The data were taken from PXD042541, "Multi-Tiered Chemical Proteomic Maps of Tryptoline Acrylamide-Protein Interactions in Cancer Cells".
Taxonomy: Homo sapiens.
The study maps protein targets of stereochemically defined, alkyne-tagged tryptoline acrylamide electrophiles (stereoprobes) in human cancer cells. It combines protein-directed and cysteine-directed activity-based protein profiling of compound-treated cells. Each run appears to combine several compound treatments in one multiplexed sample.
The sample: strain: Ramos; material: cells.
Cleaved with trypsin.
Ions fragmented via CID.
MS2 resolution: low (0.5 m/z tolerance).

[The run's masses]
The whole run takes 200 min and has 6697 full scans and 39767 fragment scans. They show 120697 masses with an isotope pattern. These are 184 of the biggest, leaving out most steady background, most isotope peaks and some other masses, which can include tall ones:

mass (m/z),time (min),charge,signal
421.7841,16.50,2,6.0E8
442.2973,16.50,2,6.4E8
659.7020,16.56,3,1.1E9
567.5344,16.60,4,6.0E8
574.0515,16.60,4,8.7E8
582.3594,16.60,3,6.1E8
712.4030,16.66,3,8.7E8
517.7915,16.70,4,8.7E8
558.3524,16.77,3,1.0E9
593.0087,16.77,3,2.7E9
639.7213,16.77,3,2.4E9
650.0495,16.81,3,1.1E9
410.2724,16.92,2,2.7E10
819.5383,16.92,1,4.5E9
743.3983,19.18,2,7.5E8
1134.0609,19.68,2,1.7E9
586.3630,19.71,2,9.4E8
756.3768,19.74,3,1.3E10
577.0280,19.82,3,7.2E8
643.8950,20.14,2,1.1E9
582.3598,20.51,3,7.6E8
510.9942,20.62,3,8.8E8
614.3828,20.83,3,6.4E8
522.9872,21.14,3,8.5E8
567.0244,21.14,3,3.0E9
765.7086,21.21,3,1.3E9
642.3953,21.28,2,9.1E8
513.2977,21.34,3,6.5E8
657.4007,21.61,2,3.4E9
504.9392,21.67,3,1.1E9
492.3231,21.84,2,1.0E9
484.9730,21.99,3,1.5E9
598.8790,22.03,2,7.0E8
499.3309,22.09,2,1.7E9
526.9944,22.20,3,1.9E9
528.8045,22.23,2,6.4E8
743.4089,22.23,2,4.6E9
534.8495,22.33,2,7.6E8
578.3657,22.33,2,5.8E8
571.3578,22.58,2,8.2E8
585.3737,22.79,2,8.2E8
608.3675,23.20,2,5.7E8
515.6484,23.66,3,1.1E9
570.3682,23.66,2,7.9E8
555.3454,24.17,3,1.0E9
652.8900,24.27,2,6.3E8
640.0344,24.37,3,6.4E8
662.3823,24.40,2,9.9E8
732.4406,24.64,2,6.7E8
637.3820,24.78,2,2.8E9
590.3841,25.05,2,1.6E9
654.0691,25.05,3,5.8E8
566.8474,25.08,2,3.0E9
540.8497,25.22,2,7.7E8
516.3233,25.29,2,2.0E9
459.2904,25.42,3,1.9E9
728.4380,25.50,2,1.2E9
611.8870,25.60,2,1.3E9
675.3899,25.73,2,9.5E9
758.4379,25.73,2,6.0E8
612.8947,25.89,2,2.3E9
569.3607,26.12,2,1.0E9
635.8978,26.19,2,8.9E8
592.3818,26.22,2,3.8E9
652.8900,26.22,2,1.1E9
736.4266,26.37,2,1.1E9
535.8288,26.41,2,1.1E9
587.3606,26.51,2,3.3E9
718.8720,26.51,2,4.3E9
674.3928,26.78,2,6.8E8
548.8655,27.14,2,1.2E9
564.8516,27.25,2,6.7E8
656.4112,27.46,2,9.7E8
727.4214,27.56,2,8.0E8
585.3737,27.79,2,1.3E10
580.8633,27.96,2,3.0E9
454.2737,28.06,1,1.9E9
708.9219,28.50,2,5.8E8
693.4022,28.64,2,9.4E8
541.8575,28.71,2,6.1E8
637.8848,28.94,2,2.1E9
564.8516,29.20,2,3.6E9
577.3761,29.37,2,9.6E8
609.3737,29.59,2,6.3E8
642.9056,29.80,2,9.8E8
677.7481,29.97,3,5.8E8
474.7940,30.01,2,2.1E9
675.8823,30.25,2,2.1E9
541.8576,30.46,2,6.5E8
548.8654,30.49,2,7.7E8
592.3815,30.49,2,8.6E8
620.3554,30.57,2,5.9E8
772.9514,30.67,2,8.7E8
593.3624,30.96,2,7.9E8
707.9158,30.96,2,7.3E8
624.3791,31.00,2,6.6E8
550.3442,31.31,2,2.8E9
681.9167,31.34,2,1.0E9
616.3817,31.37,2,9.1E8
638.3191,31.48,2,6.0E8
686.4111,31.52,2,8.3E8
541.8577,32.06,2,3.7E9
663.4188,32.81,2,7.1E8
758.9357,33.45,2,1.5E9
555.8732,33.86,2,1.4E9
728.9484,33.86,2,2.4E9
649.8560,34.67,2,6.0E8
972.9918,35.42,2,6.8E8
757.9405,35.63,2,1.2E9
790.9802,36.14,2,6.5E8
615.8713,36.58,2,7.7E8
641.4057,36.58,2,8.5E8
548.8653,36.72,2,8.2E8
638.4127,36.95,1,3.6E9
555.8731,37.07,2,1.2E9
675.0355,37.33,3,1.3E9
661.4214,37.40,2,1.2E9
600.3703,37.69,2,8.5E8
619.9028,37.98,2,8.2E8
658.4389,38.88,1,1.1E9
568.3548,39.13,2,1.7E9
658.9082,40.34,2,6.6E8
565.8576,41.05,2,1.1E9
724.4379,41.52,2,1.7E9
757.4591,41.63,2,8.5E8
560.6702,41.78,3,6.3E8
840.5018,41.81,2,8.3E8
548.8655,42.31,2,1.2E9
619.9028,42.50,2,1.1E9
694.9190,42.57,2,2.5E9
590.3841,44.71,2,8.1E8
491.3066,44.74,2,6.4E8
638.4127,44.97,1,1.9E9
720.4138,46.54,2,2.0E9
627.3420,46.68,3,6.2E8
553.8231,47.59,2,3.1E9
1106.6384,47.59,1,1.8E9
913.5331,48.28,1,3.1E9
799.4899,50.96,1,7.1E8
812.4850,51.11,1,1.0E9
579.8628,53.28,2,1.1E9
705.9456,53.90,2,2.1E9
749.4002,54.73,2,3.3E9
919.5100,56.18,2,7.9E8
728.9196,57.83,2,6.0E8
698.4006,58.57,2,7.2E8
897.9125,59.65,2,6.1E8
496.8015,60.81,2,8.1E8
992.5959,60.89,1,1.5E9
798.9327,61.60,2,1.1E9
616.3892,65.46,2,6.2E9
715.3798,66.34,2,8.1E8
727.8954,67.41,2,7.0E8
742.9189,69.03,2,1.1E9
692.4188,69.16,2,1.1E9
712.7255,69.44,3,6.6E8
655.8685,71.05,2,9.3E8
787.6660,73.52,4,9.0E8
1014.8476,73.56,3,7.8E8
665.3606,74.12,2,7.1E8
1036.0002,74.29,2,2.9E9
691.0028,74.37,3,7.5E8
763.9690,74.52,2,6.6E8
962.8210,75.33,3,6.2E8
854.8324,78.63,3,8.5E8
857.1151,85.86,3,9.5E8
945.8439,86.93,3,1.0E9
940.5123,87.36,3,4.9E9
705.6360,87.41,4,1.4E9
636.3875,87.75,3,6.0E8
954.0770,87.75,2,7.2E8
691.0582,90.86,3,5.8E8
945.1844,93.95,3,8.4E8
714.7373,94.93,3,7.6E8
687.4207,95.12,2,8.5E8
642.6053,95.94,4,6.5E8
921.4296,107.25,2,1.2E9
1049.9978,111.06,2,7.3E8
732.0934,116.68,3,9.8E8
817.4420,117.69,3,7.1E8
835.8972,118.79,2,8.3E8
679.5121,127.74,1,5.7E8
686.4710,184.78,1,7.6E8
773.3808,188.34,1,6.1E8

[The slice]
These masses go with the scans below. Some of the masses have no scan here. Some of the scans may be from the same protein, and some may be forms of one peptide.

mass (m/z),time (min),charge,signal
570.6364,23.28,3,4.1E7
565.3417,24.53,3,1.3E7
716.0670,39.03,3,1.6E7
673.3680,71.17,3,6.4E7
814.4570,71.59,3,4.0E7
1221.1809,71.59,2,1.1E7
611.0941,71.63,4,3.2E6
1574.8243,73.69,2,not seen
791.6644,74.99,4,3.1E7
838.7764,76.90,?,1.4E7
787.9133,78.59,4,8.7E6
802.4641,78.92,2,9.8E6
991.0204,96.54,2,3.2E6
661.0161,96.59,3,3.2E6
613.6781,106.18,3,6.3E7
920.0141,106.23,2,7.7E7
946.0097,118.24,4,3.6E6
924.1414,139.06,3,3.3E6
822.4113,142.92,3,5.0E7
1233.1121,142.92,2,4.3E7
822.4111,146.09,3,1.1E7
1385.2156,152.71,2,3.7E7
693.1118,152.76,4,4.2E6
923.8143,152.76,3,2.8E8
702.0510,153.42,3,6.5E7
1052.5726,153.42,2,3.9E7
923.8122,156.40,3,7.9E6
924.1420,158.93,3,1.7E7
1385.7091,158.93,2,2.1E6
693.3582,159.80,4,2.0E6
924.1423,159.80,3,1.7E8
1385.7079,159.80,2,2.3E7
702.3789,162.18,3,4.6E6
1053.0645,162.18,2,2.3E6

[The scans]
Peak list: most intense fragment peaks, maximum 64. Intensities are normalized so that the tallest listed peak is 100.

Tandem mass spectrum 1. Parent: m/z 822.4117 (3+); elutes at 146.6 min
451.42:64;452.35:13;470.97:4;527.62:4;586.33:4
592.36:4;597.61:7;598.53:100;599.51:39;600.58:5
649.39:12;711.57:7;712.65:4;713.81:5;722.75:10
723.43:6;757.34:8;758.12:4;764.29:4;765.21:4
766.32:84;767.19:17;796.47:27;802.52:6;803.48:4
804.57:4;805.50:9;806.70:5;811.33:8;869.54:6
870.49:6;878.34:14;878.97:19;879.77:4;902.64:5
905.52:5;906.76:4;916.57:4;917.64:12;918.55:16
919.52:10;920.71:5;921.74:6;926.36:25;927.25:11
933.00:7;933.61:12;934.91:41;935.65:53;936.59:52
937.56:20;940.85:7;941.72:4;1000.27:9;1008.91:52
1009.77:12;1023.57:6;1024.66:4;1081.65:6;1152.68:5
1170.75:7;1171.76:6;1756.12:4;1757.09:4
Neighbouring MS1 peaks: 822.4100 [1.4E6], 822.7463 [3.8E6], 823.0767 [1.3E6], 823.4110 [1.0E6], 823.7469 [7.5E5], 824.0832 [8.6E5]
Labelled peaks:
ion	m/z
y1	451.42
y2	598.53
y3	711.57
y5++	470.97
y6++	527.62
y9++	722.75
y10++	766.32
b9	935.65
b16++	878.34
b17++	934.91
b8-NH3	805.50
b9-H2O	917.64
b9-NH3	918.55
b11-NH3	1152.68
b15-H2O++	811.33
y1 M+1	452.35
y2 M+1	599.51
y3 M+1	712.65
b8-NH3 M+1	806.70
b9-NH3 M+1	919.52
Top candidate: VDTDGNGYISFNELNDLFK[TMTpro] [0.60]; alternatively something else [0.40]

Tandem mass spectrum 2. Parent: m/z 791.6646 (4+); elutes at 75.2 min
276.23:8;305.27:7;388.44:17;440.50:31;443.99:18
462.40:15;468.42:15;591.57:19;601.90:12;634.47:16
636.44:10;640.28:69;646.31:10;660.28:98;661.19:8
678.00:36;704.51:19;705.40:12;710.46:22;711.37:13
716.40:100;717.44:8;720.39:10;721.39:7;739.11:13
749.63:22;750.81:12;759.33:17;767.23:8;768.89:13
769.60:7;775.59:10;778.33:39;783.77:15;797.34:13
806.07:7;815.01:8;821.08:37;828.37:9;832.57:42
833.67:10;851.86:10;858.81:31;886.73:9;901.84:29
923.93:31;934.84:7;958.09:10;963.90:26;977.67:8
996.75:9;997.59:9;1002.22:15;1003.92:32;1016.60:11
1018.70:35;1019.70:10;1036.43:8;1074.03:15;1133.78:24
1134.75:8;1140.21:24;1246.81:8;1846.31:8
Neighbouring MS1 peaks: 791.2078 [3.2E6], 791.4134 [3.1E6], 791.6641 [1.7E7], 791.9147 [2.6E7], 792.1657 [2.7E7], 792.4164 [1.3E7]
Labelled peaks:
ion	m/z
y2	276.23
y4	462.40
y5	591.57
y6	704.51
y7	775.59
y8	832.57
y9	1018.70
y10	1133.78
y11	1246.81
y18+++	806.07
b1	468.42
b3	636.44
b4	749.63
b5	886.73
b5++	443.99
b6++	660.28
b11+++	640.28
b12+++	678.00
b13++	1074.03
b14+++	778.33
b15+++	797.34
b16+++	821.08
b17+++	858.81
b20+++	963.90
a1	440.50
b13+++ or b7++	716.40
b4 M+1	750.81
y8 M+1	833.67
y9 M+1	1019.70
y10 M+1	1134.75
Top candidate: [TMTpro]-YPALHK[TMTpro]P[Oxidation]ENQDIDWGALEGETR [0.70]; alternatively something else [0.30]

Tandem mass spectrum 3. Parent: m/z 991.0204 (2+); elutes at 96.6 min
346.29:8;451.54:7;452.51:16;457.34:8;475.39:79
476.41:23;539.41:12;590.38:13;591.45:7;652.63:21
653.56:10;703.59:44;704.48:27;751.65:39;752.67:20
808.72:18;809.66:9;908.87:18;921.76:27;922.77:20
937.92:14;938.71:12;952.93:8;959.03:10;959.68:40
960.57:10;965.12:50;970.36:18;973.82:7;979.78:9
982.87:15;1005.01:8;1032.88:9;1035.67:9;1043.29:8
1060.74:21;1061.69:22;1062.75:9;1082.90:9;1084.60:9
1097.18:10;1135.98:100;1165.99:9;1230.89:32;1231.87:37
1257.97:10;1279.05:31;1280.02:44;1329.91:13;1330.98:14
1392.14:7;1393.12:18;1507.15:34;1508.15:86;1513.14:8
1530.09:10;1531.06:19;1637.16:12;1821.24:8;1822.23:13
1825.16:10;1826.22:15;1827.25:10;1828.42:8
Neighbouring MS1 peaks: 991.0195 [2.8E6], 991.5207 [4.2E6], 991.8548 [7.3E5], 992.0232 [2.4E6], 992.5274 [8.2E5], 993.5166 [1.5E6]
Labelled peaks:
ion	m/z
y3	346.29
y4	475.39
y5	590.38
y6	703.59
y10	1060.74
y12	1230.89
y13	1329.91
y15	1530.09
b1	452.51
b2	539.41
b3	652.63
b4	751.65
b5	808.72
b6	921.76
b10	1279.05
b11	1392.14
b12	1507.15
y4-H2O	457.34
y15-NH3	1513.14
y4 M+1	476.41
b3 M+1	653.56
b4 M+1	752.67
b5 M+1	809.66
b6 M+1	922.77
Top candidate: [TMTpro]-FSLVGIGGQDLN[Deamidated]EGNR [0.98]

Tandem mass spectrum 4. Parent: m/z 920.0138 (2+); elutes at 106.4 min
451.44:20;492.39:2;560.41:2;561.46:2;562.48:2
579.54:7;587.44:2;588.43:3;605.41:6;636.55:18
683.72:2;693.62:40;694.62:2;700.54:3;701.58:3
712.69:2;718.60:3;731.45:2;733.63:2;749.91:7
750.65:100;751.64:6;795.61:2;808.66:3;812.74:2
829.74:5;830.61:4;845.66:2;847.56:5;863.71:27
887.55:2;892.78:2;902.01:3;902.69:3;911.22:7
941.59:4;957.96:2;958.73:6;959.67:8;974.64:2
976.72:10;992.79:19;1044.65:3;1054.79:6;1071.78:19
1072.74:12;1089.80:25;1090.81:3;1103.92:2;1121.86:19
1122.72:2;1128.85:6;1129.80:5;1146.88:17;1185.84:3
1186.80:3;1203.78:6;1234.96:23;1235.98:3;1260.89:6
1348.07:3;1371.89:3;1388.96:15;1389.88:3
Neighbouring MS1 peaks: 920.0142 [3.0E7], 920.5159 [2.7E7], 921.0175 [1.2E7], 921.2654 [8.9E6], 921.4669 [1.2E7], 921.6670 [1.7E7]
Labelled peaks:
ion	m/z
y1	451.44
y2	579.54
y3	636.55
y4	693.62
y5	750.65
y6	863.71
y7	992.79
y8	1121.86
y9	1234.96
y10	1348.07
b4	492.39
b6	718.60
b7	847.56
b8	976.72
b9	1089.80
b10	1146.88
b11	1203.78
b12	1260.89
b13	1388.96
y5-NH3	733.63
y6-H2O	845.66
b5-H2O	587.44
b5-NH3	588.43
b6-H2O	700.54
b8-H2O	958.73
b8-NH3	959.67
b9-H2O	1071.78
b10-H2O	1128.85
b11-H2O	1185.84
b13-NH3	1371.89
parent-H2O++	911.22
y4 M+1	694.62
y5 M+1	751.64
b9 M+1	1090.81
y8 M+1	1122.72
y9 M+1	1235.98
b13 M+1	1389.88
Top candidate: YTLNILEEIGGGQK[TMTpro] [0.99]

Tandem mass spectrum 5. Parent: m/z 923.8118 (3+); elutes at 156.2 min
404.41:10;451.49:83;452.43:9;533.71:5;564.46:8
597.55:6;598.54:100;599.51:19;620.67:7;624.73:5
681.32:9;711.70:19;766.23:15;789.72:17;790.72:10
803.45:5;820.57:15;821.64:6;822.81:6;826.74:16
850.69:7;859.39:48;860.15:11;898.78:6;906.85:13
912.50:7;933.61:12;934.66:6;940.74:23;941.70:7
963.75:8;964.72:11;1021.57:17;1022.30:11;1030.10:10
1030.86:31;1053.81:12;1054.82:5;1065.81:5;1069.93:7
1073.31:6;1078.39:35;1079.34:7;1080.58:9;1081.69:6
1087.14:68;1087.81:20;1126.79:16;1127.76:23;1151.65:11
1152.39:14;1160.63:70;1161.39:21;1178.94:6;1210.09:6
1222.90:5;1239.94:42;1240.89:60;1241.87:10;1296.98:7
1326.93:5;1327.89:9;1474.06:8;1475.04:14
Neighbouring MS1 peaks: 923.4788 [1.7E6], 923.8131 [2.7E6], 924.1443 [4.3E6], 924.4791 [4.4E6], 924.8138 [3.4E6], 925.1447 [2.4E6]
Labelled peaks:
ion	m/z
y1	451.49
y2	598.54
y3	711.70
y4	826.74
y5	940.74
y6	1053.81
y8	1296.98
y10++	766.23
y11++	822.81
b1	404.41
b8	1126.79
b9	1239.94
b10	1326.93
b11	1474.06
b13++	859.39
b16++	1030.10
b14-H2O++ or b6	906.85
b7 or b15-H2O++	963.75
y1 M+1	452.43
y2 M+1	599.51
y5 M+1	941.70
y6 M+1	1054.82
Top candidate: [TMTpro]-VDTDGNGYISFNELNDLFK[TMTpro] [0.99]

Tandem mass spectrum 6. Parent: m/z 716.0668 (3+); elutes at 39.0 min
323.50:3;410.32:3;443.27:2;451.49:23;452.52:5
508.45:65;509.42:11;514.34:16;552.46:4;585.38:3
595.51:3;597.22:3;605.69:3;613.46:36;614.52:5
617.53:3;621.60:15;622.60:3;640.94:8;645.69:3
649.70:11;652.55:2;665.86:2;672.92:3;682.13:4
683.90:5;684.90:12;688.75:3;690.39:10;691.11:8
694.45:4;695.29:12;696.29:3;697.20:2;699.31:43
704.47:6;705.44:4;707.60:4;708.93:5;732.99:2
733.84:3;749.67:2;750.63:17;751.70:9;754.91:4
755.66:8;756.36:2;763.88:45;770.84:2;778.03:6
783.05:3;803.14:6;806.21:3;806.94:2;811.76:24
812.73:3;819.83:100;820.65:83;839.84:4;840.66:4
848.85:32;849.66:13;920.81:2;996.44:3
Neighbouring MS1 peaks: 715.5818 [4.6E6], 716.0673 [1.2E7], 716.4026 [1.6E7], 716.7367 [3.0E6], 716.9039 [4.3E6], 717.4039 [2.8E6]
Labelled peaks:
ion	m/z
y1	451.49
y2	508.45
y3	621.60
y4	750.63
y5	849.66
y6	920.81
b8++	649.70
b9++	699.31
b10++	763.88
b11++	819.83
b12++	848.85
y1 M+1	452.52
y2 M+1	509.42
y3 M+1	622.60
y4 M+1	751.70
Top candidate: K[TMTpro]LENC[Carbamidomethyl]NYAVELGK[TMTpro] [0.75]; alternatively something else [0.25]

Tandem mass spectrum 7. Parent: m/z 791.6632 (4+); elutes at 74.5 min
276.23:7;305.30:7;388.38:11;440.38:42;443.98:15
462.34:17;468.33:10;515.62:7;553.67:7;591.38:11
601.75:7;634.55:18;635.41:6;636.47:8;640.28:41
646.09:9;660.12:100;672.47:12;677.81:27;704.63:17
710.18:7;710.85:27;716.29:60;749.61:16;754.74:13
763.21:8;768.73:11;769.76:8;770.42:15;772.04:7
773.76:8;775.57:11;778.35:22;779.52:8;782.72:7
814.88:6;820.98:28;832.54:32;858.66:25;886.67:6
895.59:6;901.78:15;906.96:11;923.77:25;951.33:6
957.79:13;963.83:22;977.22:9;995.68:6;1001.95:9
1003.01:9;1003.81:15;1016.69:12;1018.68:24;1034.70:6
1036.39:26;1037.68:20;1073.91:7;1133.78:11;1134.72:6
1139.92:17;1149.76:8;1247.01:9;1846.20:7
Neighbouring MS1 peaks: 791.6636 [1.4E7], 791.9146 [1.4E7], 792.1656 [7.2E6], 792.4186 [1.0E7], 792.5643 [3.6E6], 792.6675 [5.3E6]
Labelled peaks: nothing assigned
Top candidate: no peptide assigned

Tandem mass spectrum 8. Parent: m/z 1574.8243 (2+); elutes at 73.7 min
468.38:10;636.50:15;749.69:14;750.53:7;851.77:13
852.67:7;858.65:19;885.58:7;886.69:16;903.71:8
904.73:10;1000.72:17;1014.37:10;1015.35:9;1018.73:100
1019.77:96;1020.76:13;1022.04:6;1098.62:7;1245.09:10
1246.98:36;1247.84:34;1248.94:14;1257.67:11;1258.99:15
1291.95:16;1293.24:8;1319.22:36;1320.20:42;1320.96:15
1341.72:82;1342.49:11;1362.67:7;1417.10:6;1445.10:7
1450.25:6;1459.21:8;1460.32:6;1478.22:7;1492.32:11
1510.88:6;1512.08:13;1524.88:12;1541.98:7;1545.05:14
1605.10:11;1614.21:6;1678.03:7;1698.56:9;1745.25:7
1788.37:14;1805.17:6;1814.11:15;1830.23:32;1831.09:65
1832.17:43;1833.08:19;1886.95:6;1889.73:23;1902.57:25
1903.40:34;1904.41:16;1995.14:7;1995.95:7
Labelled peaks:
ion	m/z
y9	1018.73
y11	1246.98
y16	1830.23
b1	468.38
b3	636.50
b4	749.69
b5	886.69
b6	1319.22
b8	1545.05
y9-H2O	1000.72
a5	858.65
b4 M+1	750.53
y11 M+1	1247.84
Top candidate: [TMTpro]-YPALHK[TMTpro]PENQDIDWGALEGETR with an M+1 precursor [0.65]; alternatively [TMTpro]-YPALHK[TMTpro]PENQ[Deamidated]DIDWGALEGETR [0.05]; alternatively something else [0.30]
Either deamidation, or the instrument picked a heavier isotope.

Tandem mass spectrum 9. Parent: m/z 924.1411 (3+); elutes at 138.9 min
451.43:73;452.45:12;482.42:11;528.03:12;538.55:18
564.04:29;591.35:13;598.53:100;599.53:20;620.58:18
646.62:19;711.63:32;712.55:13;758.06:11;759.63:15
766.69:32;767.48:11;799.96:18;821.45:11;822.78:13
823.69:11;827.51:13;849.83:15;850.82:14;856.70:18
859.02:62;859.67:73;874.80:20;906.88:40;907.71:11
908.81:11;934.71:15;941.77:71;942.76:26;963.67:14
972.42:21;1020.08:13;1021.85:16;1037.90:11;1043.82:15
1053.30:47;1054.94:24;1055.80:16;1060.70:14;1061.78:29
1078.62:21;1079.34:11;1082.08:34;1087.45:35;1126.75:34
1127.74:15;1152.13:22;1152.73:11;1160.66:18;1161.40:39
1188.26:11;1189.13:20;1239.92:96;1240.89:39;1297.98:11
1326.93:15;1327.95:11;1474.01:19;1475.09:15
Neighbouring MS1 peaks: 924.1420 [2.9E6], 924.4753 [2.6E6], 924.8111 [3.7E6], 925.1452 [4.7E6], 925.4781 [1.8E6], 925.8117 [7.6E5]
Labelled peaks: nothing assigned
Top candidate: no confident match

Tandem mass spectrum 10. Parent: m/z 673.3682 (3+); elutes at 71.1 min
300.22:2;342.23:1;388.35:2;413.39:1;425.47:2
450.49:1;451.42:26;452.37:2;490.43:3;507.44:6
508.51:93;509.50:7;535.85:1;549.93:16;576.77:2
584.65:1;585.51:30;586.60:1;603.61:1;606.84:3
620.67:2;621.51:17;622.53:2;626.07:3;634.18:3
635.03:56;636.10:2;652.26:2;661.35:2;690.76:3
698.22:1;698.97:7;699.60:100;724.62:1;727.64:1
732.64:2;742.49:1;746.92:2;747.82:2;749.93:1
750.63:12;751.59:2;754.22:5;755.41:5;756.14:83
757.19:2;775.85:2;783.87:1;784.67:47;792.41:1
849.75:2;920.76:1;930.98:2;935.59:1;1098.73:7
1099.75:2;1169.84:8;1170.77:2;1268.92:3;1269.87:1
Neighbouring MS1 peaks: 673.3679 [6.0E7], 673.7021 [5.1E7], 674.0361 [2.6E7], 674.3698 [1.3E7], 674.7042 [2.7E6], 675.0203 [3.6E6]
Labelled peaks:
ion	m/z
y1	451.42
y2	508.51
y3	621.51
y4	750.63
b3	661.35
b6	1098.73
b6++	549.93
b7	1169.84
b7++	585.51
b8	1268.92
b8++	635.03
b9++	699.60
b10++	756.14
b11++	784.67
y2-H2O	490.43
y4-H2O	732.64
b8-H2O++	626.07
y1 M+1	452.37
y2 M+1	509.50
y3 M+1	622.53
y4 M+1	751.59
b6 M+1	1099.75
b7 M+1	1170.77
b8 M+1	1269.87
Top candidate: [TMTpro]-LENC[Carbamidomethyl]NYAVELGK[TMTpro] [0.70]; alternatively [TMTpro]-IENC[Carbamidomethyl]NYAVELGK[TMTpro] [0.25]
I/L variants: identical fragment masses.

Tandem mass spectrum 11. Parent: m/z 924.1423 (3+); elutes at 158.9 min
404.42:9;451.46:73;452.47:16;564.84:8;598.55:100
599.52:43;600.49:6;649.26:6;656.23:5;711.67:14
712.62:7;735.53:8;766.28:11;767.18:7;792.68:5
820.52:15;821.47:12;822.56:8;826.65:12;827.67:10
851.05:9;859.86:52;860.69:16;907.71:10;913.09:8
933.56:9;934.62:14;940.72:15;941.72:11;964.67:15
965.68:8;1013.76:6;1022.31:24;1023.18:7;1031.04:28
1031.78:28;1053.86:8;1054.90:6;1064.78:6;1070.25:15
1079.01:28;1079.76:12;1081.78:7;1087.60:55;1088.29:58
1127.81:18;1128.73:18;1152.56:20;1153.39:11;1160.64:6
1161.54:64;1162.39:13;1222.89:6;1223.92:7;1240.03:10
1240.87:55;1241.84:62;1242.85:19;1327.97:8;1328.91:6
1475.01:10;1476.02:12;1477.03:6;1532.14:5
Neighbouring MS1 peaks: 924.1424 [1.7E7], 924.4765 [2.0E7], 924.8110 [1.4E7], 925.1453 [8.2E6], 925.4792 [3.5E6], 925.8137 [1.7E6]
Compared with scan 5, the neutral mass is about 0.99 Da heavier. Shared peaks include that scan's b13++, y1, y2, y3, y4, y5, y6 and y10++.
Labelled peaks:
ion	m/z
y1	451.46
y2	598.55
y3	711.67
y4	826.65
y5	940.72
y6	1053.86
y8++	649.26
y10++	766.28
b1	404.42
b4	735.53
b5	792.68
b7	964.67
b8	1127.81
b9	1240.87
b11	1475.01
b13++	859.86
b18++	1160.64
y1 M+1	452.47
y2 M+1	599.52
y3 M+1	712.62
y5 M+1	941.72
b7 M+1	965.68
y6 M+1	1054.90
Top candidate: [TMTpro]-VDTDGN[Deamidated]GYISFNELNDLFK[TMTpro] [0.98]

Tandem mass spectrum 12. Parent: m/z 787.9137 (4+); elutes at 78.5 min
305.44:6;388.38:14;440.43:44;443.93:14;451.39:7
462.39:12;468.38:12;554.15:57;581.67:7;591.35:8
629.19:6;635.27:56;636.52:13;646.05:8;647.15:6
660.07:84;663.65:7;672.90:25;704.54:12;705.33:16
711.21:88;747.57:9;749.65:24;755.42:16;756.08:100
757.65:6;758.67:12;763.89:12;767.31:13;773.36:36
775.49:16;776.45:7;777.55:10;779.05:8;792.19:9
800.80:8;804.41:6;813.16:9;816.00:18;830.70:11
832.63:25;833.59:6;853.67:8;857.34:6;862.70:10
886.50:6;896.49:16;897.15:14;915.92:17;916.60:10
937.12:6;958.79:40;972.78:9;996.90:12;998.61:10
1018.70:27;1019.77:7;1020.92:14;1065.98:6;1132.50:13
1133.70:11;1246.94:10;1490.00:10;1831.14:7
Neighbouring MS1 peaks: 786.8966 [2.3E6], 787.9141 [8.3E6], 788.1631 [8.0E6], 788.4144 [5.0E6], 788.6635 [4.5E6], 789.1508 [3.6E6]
Labelled peaks:
ion	m/z
y4	462.39
y5	591.35
y6	704.54
y7	775.49
y8	832.63
y9	1018.70
y10	1133.70
y13	1490.00
y16	1831.14
y17++	1132.50
y17+++	755.42
y18+++	800.80
b1	468.38
b3	636.52
b4	749.65
b5++	443.93
b6++	660.07
b9++	830.70
b11+++	635.27
b13+++	711.21
b16+++	816.00
b17+++	853.67
b20+++	958.79
y7-H2O	757.65
a1	440.43
y3-NH3 or y7++	388.38
b8++ or b14+++	773.36
b19+++ or y16++	915.92
y7 M+1	776.45
y8 M+1	833.59
y9 M+1	1019.77
Top candidate: [TMTpro]-YPALHK[TMTpro]PEN[Deamidated]QDIDWGALEGETR [0.75]; alternatively [TMTpro]-YPALHK[TMTpro]PENQ[Deamidated]DIDWGALEGETR [0.10]
The doubt is over which residue is modified.

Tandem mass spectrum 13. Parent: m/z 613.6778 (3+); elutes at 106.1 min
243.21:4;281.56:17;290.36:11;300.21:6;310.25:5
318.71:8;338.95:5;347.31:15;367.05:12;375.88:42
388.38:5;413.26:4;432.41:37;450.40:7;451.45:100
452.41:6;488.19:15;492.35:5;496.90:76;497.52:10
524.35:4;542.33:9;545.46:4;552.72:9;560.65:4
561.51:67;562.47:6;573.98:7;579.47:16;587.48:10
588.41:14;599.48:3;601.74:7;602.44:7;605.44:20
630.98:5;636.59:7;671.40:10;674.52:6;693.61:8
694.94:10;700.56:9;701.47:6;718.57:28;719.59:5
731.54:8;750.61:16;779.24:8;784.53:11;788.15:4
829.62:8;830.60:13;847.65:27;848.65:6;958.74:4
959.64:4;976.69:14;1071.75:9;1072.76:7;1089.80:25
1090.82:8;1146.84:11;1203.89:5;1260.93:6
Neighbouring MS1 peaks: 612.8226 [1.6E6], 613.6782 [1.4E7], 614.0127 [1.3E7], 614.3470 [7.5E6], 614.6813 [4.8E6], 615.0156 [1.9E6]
The same neutral mass as scan 4, in a different charge state and at about the same time. Shared peaks include that scan's b10, b11, b12, y1, y2, y3, y4 and y5.
Labelled peaks:
ion	m/z
y1	451.45
y2	579.47
y2++	290.36
y3	636.59
y4	693.61
y4++	347.31
y5	750.61
y5++	375.88
y6++	432.41
y7++	496.90
y10++	674.52
y11++	731.54
y12++	788.15
b4	492.35
b5	605.44
b6	718.57
b7	847.65
b8	976.69
b9	1089.80
b9++	545.46
b10	1146.84
b10++	573.98
b11	1203.89
b11++	602.44
b12	1260.93
b12++	630.98
b13++	694.94
y12-H2O++	779.24
b5-H2O	587.48
b5-NH3	588.41
b6-H2O	700.56
b8-H2O	958.74
b8-NH3	959.64
b9-H2O	1071.75
y8++ or y2-H2O	561.51
y1 M+1	452.41
b6 M+1	719.59
b7 M+1	848.65
b9 M+1	1090.82
Top candidate: YTLNILEEIGGGQK[TMTpro] [0.99]

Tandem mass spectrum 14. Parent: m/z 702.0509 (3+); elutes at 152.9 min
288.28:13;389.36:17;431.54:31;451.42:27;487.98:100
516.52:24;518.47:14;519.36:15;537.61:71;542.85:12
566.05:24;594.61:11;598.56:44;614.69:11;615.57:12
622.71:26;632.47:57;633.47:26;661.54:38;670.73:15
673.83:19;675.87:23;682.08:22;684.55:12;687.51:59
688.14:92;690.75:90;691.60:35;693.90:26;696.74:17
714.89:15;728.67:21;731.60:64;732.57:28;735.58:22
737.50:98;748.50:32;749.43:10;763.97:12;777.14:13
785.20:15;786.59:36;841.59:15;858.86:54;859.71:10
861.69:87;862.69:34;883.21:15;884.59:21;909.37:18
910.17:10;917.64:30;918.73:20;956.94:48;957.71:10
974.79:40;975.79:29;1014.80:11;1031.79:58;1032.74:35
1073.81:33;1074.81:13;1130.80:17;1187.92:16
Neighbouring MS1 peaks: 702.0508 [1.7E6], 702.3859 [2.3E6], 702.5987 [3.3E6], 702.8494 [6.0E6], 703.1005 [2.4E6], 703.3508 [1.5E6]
Labelled peaks:
ion	m/z
y2	288.28
y3	389.36
y5	632.47
y6	731.60
y7	917.64
y8	1031.79
y8++	516.52
y9	1130.80
y9++	566.05
y10++	622.71
b4	748.50
b5	861.69
b6	974.79
b7	1073.81
b7++	537.61
b8	1187.92
b8++	594.61
b9++	687.51
b12++	858.86
b13++	909.37
y4 or b2	518.47
b3-H2O or y5-NH3	615.57
b11-H2O++ or y13-H2O++	785.20
y6 M+1	732.57
b4 M+1	749.43
b5 M+1	862.69
y7 M+1	918.73
b6 M+1	975.79
y8 M+1	1032.74
b7 M+1	1074.81
Top candidate: [TMTpro]-VNDDIIVNWVNETLR [0.99]

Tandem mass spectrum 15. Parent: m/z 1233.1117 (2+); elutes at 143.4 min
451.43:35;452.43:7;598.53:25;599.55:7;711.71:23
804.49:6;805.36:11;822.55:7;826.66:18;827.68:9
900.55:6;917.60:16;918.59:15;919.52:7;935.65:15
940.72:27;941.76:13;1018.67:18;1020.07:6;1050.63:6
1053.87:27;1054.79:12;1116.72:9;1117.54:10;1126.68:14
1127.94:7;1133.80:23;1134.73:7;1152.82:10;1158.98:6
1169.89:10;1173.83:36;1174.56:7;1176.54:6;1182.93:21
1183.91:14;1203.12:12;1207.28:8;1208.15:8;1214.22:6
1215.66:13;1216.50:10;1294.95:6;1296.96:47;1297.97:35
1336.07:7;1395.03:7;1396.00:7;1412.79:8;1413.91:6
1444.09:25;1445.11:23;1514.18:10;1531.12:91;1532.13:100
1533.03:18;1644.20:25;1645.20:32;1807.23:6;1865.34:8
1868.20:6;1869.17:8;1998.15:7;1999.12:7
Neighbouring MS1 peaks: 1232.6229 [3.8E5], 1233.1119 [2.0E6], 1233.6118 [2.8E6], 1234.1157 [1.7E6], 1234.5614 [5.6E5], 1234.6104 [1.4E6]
Compared with scan 5, this peptide measures about 304.20 Da lighter. Recurring here: scan 5's y1, y2, y3, y4, y5, y6 and y8. Moved by the same mass: scan 5's b8 to 822.55, b9 to 935.65, b11 to 1169.89.
Labelled peaks:
ion	m/z
y1	451.43
y2	598.53
y3	711.71
y4	826.66
y5	940.72
y6	1053.87
y7	1182.93
y8	1296.96
y9	1444.09
y10	1531.12
y11	1644.20
y12	1807.23
b8	822.55
b9	935.65
b11	1169.89
b13	1412.79
b17	1868.20
y17-H2O++	1117.54
b8-H2O	804.49
b8-NH3	805.36
b9-H2O	917.60
b11-NH3	1152.82
b18-NH3	1998.15
y1 M+1	452.43
y2 M+1	599.55
y4 M+1	827.68
y5 M+1	941.76
y6 M+1	1054.79
y7 M+1	1183.91
y8 M+1	1297.97
b13 M+1	1413.91
y9 M+1	1445.11
y10 M+1	1532.13
y11 M+1	1645.20
b17 M+1	1869.17
b18-NH3 M+1	1999.12
Top candidate: VDTDGNGYISFNELNDLFK[TMTpro] [0.99]

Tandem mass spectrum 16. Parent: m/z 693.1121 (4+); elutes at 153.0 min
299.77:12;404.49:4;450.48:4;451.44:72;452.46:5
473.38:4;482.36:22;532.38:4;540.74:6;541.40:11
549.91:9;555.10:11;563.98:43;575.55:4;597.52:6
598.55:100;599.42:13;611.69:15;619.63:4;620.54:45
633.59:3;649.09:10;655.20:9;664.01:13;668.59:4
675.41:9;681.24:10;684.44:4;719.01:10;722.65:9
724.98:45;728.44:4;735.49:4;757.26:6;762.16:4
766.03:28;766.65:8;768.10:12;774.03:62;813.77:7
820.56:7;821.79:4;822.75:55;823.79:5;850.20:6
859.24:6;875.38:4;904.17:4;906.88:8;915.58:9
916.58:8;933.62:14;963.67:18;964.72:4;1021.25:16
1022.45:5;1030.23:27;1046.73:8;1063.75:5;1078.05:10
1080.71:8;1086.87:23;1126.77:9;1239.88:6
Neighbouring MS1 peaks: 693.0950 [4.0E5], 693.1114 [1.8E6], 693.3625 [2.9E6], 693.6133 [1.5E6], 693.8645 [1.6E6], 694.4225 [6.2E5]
Same neutral mass as scan 5, in a different charge state, but 3 min earlier. Recurring here: that scan's b1, b9, b13++, b16++, y1, y2, y10++ and y11++.
Labelled peaks:
ion	m/z
y1	451.44
y2	598.55
y2++	299.77
y8++	649.09
y9++	722.65
y10++	766.03
y11++	822.75
y12++	904.17
b1	404.49
b4	735.49
b7	963.67
b8++	563.98
b9	1239.88
b10++	664.01
b13++	859.24
b14++	915.58
b16++	1030.23
b17++	1086.87
b9-H2O++	611.69
b10-H2O++	655.20
b13-H2O++	850.20
b16-H2O++	1021.25
b3 or b9++	620.54
y1 M+1	452.46
y2 M+1	599.42
b7 M+1	964.72
Top candidate: [TMTpro]-VDTDGNGYISFNELNDLFK[TMTpro] [0.99]

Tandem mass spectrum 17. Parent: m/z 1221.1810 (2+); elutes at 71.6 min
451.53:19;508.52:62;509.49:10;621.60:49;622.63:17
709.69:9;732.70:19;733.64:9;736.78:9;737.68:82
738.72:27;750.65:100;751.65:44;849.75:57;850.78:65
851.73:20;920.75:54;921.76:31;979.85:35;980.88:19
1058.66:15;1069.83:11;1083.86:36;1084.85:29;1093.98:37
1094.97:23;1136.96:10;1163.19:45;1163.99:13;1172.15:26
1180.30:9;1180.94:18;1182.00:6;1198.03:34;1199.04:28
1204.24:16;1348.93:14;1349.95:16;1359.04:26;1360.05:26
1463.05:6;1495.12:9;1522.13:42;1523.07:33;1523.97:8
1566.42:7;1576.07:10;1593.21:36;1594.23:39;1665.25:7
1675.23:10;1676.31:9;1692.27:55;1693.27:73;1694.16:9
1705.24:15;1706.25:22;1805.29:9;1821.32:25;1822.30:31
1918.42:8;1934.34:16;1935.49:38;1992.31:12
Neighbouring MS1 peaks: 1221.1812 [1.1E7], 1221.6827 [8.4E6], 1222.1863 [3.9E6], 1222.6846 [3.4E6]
Labelled peaks:
ion	m/z
y1	451.53
y2	508.52
y3	621.60
y4	750.65
y5	849.75
y6	920.75
y7	1083.86
y8	1198.03
y9	1348.93
y10	1463.05
y12	1705.24
b1	737.68
b2	850.78
b3	979.85
b4	1093.98
b6	1359.04
b7	1522.13
b11	1934.34
y4-H2O	732.70
y8-NH3	1180.94
b8-NH3	1576.07
a1	709.69
y2 M+1	509.49
y3 M+1	622.63
b1 M+1	738.72
y4 M+1	751.65
b2 M+1	851.73
y6 M+1	921.76
b3 M+1	980.88
y7 M+1	1084.85
b4 M+1	1094.97
y8-NH3 M+1	1182.00
y8 M+1	1199.04
b6 M+1	1360.05
b7 M+1	1523.07
Top candidate: [TMTpro]-K[TMTpro]LENC[Trioxidation]NYAVELGK[TMTpro] [0.90]

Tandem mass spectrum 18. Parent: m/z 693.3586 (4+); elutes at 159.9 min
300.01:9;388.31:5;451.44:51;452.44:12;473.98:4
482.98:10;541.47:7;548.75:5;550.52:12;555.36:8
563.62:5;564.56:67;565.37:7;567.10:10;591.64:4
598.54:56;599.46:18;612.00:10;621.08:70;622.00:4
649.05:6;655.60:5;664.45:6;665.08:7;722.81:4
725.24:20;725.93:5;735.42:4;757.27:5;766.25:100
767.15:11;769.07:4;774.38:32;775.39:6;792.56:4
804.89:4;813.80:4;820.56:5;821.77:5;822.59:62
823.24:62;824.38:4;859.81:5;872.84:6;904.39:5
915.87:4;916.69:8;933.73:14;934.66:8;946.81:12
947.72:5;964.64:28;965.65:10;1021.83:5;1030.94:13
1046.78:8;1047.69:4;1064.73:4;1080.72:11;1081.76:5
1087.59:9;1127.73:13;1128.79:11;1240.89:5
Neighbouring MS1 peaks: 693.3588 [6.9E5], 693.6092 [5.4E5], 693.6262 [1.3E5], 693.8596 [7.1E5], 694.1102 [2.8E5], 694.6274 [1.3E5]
Same neutral mass as scan 11, at another charge. Shared peaks include that scan's b5, b7, b8, b9, y1, y2, y8++ and y10++.
Labelled peaks:
ion	m/z
y1	451.44
y2	598.54
y2++	300.01
y8++	649.05
y9++	722.81
y10++	766.25
y11++	822.59
y12++	904.39
b4	735.42
b5	792.56
b7	964.64
b7++	482.98
b8	1127.73
b8++	564.56
b9	1240.89
b9++	621.08
b10++	664.45
b16++	1030.94
b9-H2O++	612.00
b5-H2O or b18+++	774.38
y1 M+1	452.44
y2 M+1	599.46
b7 M+1	965.65
b8 M+1	1128.79
Top candidate: [TMTpro]-VDTDGN[Deamidated]GYISFNELNDLFK[TMTpro] [0.95]

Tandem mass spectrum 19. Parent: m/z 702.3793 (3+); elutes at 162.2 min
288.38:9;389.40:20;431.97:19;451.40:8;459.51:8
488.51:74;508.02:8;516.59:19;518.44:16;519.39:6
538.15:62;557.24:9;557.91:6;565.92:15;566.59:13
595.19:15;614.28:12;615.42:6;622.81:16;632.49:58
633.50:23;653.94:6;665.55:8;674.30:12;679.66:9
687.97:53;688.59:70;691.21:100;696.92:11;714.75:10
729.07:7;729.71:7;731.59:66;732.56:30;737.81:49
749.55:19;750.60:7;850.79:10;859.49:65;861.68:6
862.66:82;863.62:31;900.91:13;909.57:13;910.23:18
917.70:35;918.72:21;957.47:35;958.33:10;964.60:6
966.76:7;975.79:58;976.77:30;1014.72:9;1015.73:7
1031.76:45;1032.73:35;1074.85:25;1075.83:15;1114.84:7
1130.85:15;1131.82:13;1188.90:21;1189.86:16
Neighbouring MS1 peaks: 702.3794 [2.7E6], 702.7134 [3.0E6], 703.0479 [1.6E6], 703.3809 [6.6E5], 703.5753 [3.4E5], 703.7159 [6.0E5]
Relative to scan 14, the neutral mass is about 0.99 Da heavier. The peaks in common include that scan's y5, y6, y7, y8, y8++, y9, y9++ and y10++.
Labelled peaks:
ion	m/z
y2	288.38
y3	389.40
y4	518.44
y5	632.49
y6	731.59
y7	917.70
y7++	459.51
y8	1031.76
y8++	516.59
y9	1130.85
y9++	565.92
y10++	622.81
b4	749.55
b5	862.66
b5++	431.97
b6	975.79
b7	1074.85
b7++	538.15
b8	1188.90
b8++	595.19
b9++	687.97
b10++	737.81
b13++	909.57
y8-NH3	1014.72
b14-H2O++	957.47
y5 M+1	633.50
y6 M+1	732.56
b4 M+1	750.60
b5 M+1	863.62
y7 M+1	918.72
b6 M+1	976.77
y8-NH3 M+1	1015.73
y8 M+1	1032.73
b7 M+1	1075.83
y9 M+1	1131.82
b8 M+1	1189.86
Top candidate: [TMTpro]-VN[Deamidated]DDIIVNWVNETLR [0.95]

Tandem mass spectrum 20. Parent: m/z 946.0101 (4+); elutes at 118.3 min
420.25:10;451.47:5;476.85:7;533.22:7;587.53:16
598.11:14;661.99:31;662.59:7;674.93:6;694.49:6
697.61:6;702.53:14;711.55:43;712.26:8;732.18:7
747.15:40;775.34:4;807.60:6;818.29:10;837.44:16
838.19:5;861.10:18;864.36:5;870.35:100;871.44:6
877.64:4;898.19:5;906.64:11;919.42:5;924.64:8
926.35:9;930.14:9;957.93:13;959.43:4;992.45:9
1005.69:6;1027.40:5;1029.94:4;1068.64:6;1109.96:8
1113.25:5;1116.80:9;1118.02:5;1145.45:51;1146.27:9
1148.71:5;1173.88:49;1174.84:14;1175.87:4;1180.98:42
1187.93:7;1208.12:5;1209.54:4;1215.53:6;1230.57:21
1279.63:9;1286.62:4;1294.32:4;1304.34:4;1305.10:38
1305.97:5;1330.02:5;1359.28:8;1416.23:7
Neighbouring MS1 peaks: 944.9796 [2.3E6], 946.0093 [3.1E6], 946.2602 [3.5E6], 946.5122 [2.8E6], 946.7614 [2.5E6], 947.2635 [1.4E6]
Labelled peaks:
ion	m/z
y6	694.49
y7	807.60
y8	906.64
y9	1005.69
y11	1173.88
y11++	587.53
y13	1330.02
y19++	1145.45
y20++	1180.98
y21++	1230.57
y22++	1294.32
b3	702.53
b4++	420.25
b5++	476.85
b7++	598.11
b8++	661.99
b9++	711.55
b10++	747.15
b16+++	818.29
b17+++	837.44
b18++	1305.10
b18+++	870.35
b20+++	926.35
b22+++	992.45
a5	924.64
y11 M+1	1174.84
Top candidate: [TMTpro]-AYYHLLEQVAPK[TMTpro]GDEEGVPAVVIDM[Oxidation]SGLR [0.99]

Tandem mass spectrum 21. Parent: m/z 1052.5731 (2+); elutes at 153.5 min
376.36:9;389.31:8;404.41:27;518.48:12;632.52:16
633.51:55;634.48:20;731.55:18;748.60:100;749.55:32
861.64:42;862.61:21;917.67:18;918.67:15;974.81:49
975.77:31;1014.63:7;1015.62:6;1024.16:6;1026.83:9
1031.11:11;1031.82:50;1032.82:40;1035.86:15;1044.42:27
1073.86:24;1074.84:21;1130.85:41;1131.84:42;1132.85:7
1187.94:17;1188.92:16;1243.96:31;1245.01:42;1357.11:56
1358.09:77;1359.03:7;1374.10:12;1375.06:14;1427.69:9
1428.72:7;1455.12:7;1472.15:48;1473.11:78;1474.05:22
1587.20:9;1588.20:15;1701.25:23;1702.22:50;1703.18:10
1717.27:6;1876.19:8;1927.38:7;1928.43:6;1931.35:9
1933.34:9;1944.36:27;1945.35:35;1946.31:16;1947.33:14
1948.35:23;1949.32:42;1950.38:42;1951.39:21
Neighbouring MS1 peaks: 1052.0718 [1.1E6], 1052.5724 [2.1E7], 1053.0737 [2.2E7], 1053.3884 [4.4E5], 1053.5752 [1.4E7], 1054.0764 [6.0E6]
Same neutral mass as scan 14, at another charge. Recurring here: that scan's b6, b7, b8, y3, y5, y7, y8 and y9.
Labelled peaks:
ion	m/z
y3	389.31
y5	632.52
y7	917.67
y8	1031.82
y9	1130.85
y10	1243.96
y11	1357.11
y12	1472.15
y14	1701.25
b1	404.41
b3	633.51
b4	748.60
b5	861.64
b6	974.81
b7	1073.86
b8	1187.94
b9	1374.10
b10	1473.11
y8-NH3	1014.63
a1	376.36
y4 or b2	518.48
y6 or b4-NH3	731.55
y13 or b11	1587.20
b3 M+1	634.48
b4 M+1	749.55
b5 M+1	862.61
b6 M+1	975.77
y8 M+1	1032.82
b7 M+1	1074.84
b8 M+1	1188.92
b10 M+1	1474.05
Top candidate: [TMTpro]-VNDDIIVNWVNETLR [0.99]

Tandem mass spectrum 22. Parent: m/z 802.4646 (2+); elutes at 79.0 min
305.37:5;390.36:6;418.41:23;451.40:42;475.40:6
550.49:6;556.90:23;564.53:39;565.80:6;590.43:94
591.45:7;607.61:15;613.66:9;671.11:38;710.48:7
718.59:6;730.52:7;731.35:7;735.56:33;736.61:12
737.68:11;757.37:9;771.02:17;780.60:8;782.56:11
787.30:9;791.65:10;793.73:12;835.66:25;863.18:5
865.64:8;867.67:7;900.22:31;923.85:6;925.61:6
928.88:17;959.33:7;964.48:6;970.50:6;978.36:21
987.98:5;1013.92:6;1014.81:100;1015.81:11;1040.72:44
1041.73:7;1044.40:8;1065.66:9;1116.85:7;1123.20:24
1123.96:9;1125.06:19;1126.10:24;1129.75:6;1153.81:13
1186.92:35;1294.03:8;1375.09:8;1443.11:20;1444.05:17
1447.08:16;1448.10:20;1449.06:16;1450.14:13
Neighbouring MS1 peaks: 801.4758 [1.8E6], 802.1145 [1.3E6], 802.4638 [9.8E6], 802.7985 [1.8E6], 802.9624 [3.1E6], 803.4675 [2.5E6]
Labelled peaks:
ion	m/z
y1	451.40
y2	564.53
y4	780.60
y5	867.67
y6	1014.81
y7	1129.75
y7++	565.80
y8	1186.92
b1	418.41
b2	475.40
b3	590.43
b6	925.61
b7	1040.72
b8	1153.81
a1	390.36
parent-H2O++	793.73
b3 M+1	591.45
y6 M+1	1015.81
b7 M+1	1041.73
Top candidate: [TMTpro]-IGN[Deamidated]FSTDIK[TMTpro] [0.99]

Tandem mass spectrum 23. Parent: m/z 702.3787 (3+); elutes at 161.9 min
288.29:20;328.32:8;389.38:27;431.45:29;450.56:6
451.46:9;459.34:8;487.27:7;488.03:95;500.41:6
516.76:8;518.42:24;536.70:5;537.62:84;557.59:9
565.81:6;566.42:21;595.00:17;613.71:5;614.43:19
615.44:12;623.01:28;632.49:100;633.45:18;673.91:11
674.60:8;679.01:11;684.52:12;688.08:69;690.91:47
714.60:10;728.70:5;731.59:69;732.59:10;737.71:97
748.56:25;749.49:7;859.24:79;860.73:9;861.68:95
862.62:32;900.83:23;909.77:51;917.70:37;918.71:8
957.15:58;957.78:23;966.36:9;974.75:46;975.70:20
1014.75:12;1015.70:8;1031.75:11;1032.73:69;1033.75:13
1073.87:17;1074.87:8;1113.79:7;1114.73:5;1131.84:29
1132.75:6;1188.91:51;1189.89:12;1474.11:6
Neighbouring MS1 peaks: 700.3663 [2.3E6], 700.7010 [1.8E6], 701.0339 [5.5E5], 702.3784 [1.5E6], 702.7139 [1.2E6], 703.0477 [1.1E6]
The same precursor as scan 19 and at about the same time. A modification may sit on another residue here, which would move the fragments between the two sites. Shared peaks include scan 19's y2, y3, y5, y6, y7, y7++, y8++ and y10++.
Labelled peaks:
ion	m/z
y2	288.29
y3	389.38
y5	632.49
y6	731.59
y7	917.70
y7++	459.34
y8	1032.73
y8++	516.76
y9	1131.84
y9++	566.42
y10++	623.01
b4	748.56
b5	861.68
b5++	431.45
b6	974.75
b6++	488.03
b7	1073.87
b7++	537.62
b8	1188.91
b8++	595.00
b9++	688.08
b10	1474.11
b10++	737.71
b12++	859.24
b13++	909.77
b14++	966.36
y6-NH3	714.60
y7-H2O++	450.56
y9-H2O	1113.79
y9-H2O++	557.59
b9-H2O++	679.01
b13-H2O++	900.83
b14-H2O++	957.15
y4 or b2	518.42
y6 M+1	732.59
b4 M+1	749.49
b5 M+1	862.62
y7 M+1	918.71
b6 M+1	975.70
y8 M+1	1033.75
b7 M+1	1074.87
y9 M+1	1132.75
b8 M+1	1189.89
Top candidate: [TMTpro]-VNDDIIVN[Deamidated]WVNETLR [0.99]

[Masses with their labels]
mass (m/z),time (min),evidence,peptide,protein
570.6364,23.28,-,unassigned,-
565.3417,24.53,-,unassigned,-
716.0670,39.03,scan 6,K[TMTpro]LENC[Carbamidomethyl]NYAVELGK[TMTpro] (uncertain),"LCP1 (or a close relative), if the peptide is right"
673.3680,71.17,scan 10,[TMTpro]-LENC[Carbamidomethyl]NYAVELGK[TMTpro] (I or L uncertain),LCP1 (or a close relative)
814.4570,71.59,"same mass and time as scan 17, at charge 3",[TMTpro]-K[TMTpro]LENC[Trioxidation]NYAVELGK[TMTpro],LCP1 (or a close relative)
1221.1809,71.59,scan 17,[TMTpro]-K[TMTpro]LENC[Trioxidation]NYAVELGK[TMTpro],LCP1 (or a close relative)
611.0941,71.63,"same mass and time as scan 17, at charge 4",[TMTpro]-K[TMTpro]LENC[Trioxidation]NYAVELGK[TMTpro],LCP1 (or a close relative)
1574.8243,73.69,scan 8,[TMTpro]-YPALHK[TMTpro]PENQDIDWGALEGETR with an M+1 precursor (uncertain),"LCP1, if the peptide is right"
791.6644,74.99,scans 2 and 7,[TMTpro]-YPALHK[TMTpro]P[Oxidation]ENQDIDWGALEGETR (uncertain),"LCP1, if the peptide is right"
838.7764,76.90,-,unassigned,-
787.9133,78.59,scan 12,[TMTpro]-YPALHK[TMTpro]PEN[Deamidated]QDIDWGALEGETR (site uncertain),LCP1
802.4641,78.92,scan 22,[TMTpro]-IGN[Deamidated]FSTDIK[TMTpro],LCP1
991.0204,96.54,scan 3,[TMTpro]-FSLVGIGGQDLN[Deamidated]EGNR,LCP1
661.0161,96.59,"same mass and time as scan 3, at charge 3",[TMTpro]-FSLVGIGGQDLN[Deamidated]EGNR,LCP1
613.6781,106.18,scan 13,YTLNILEEIGGGQK[TMTpro],LCP1
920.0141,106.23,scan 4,YTLNILEEIGGGQK[TMTpro],LCP1
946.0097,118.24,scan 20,[TMTpro]-AYYHLLEQVAPK[TMTpro]GDEEGVPAVVIDM[Oxidation]SGLR,LCP1
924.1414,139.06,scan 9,unassigned,-
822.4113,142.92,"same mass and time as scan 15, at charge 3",VDTDGNGYISFNELNDLFK[TMTpro],LCP1
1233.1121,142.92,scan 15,VDTDGNGYISFNELNDLFK[TMTpro],LCP1
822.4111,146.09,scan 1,VDTDGNGYISFNELNDLFK[TMTpro] (uncertain),"LCP1, if the peptide is right"
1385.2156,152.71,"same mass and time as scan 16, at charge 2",[TMTpro]-VDTDGNGYISFNELNDLFK[TMTpro],LCP1
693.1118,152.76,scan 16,[TMTpro]-VDTDGNGYISFNELNDLFK[TMTpro],LCP1
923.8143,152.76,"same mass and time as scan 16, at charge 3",[TMTpro]-VDTDGNGYISFNELNDLFK[TMTpro],LCP1
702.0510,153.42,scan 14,[TMTpro]-VNDDIIVNWVNETLR,LCP1
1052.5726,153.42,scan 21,[TMTpro]-VNDDIIVNWVNETLR,LCP1
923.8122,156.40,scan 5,[TMTpro]-VDTDGNGYISFNELNDLFK[TMTpro],LCP1
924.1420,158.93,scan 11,[TMTpro]-VDTDGN[Deamidated]GYISFNELNDLFK[TMTpro],LCP1
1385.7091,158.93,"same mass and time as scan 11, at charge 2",[TMTpro]-VDTDGN[Deamidated]GYISFNELNDLFK[TMTpro],LCP1
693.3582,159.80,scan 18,[TMTpro]-VDTDGN[Deamidated]GYISFNELNDLFK[TMTpro],LCP1
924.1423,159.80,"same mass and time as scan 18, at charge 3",[TMTpro]-VDTDGN[Deamidated]GYISFNELNDLFK[TMTpro],LCP1
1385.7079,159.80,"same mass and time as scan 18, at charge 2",[TMTpro]-VDTDGN[Deamidated]GYISFNELNDLFK[TMTpro],LCP1
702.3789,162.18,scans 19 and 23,[TMTpro]-VNDDIIVN[Deamidated]WVNETLR,LCP1
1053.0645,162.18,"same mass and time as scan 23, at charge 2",[TMTpro]-VNDDIIVN[Deamidated]WVNETLR,LCP1

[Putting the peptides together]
- Scans 3, 4, 5, 10, 11, 12, 13, 14, 15, 16, 17, 18, 19, 20, 21, 22 and 23: 9 peptides of Plastin-2 (LCP1, P13796). These scans cover residues 21-39, 286-294, 298-326, 374-395, 456-468, 473-488 and 502-530 of its 627 residues. 2 of the peptides could also come from a close relative. Scans 1, 2, 6 and 8 may belong here too.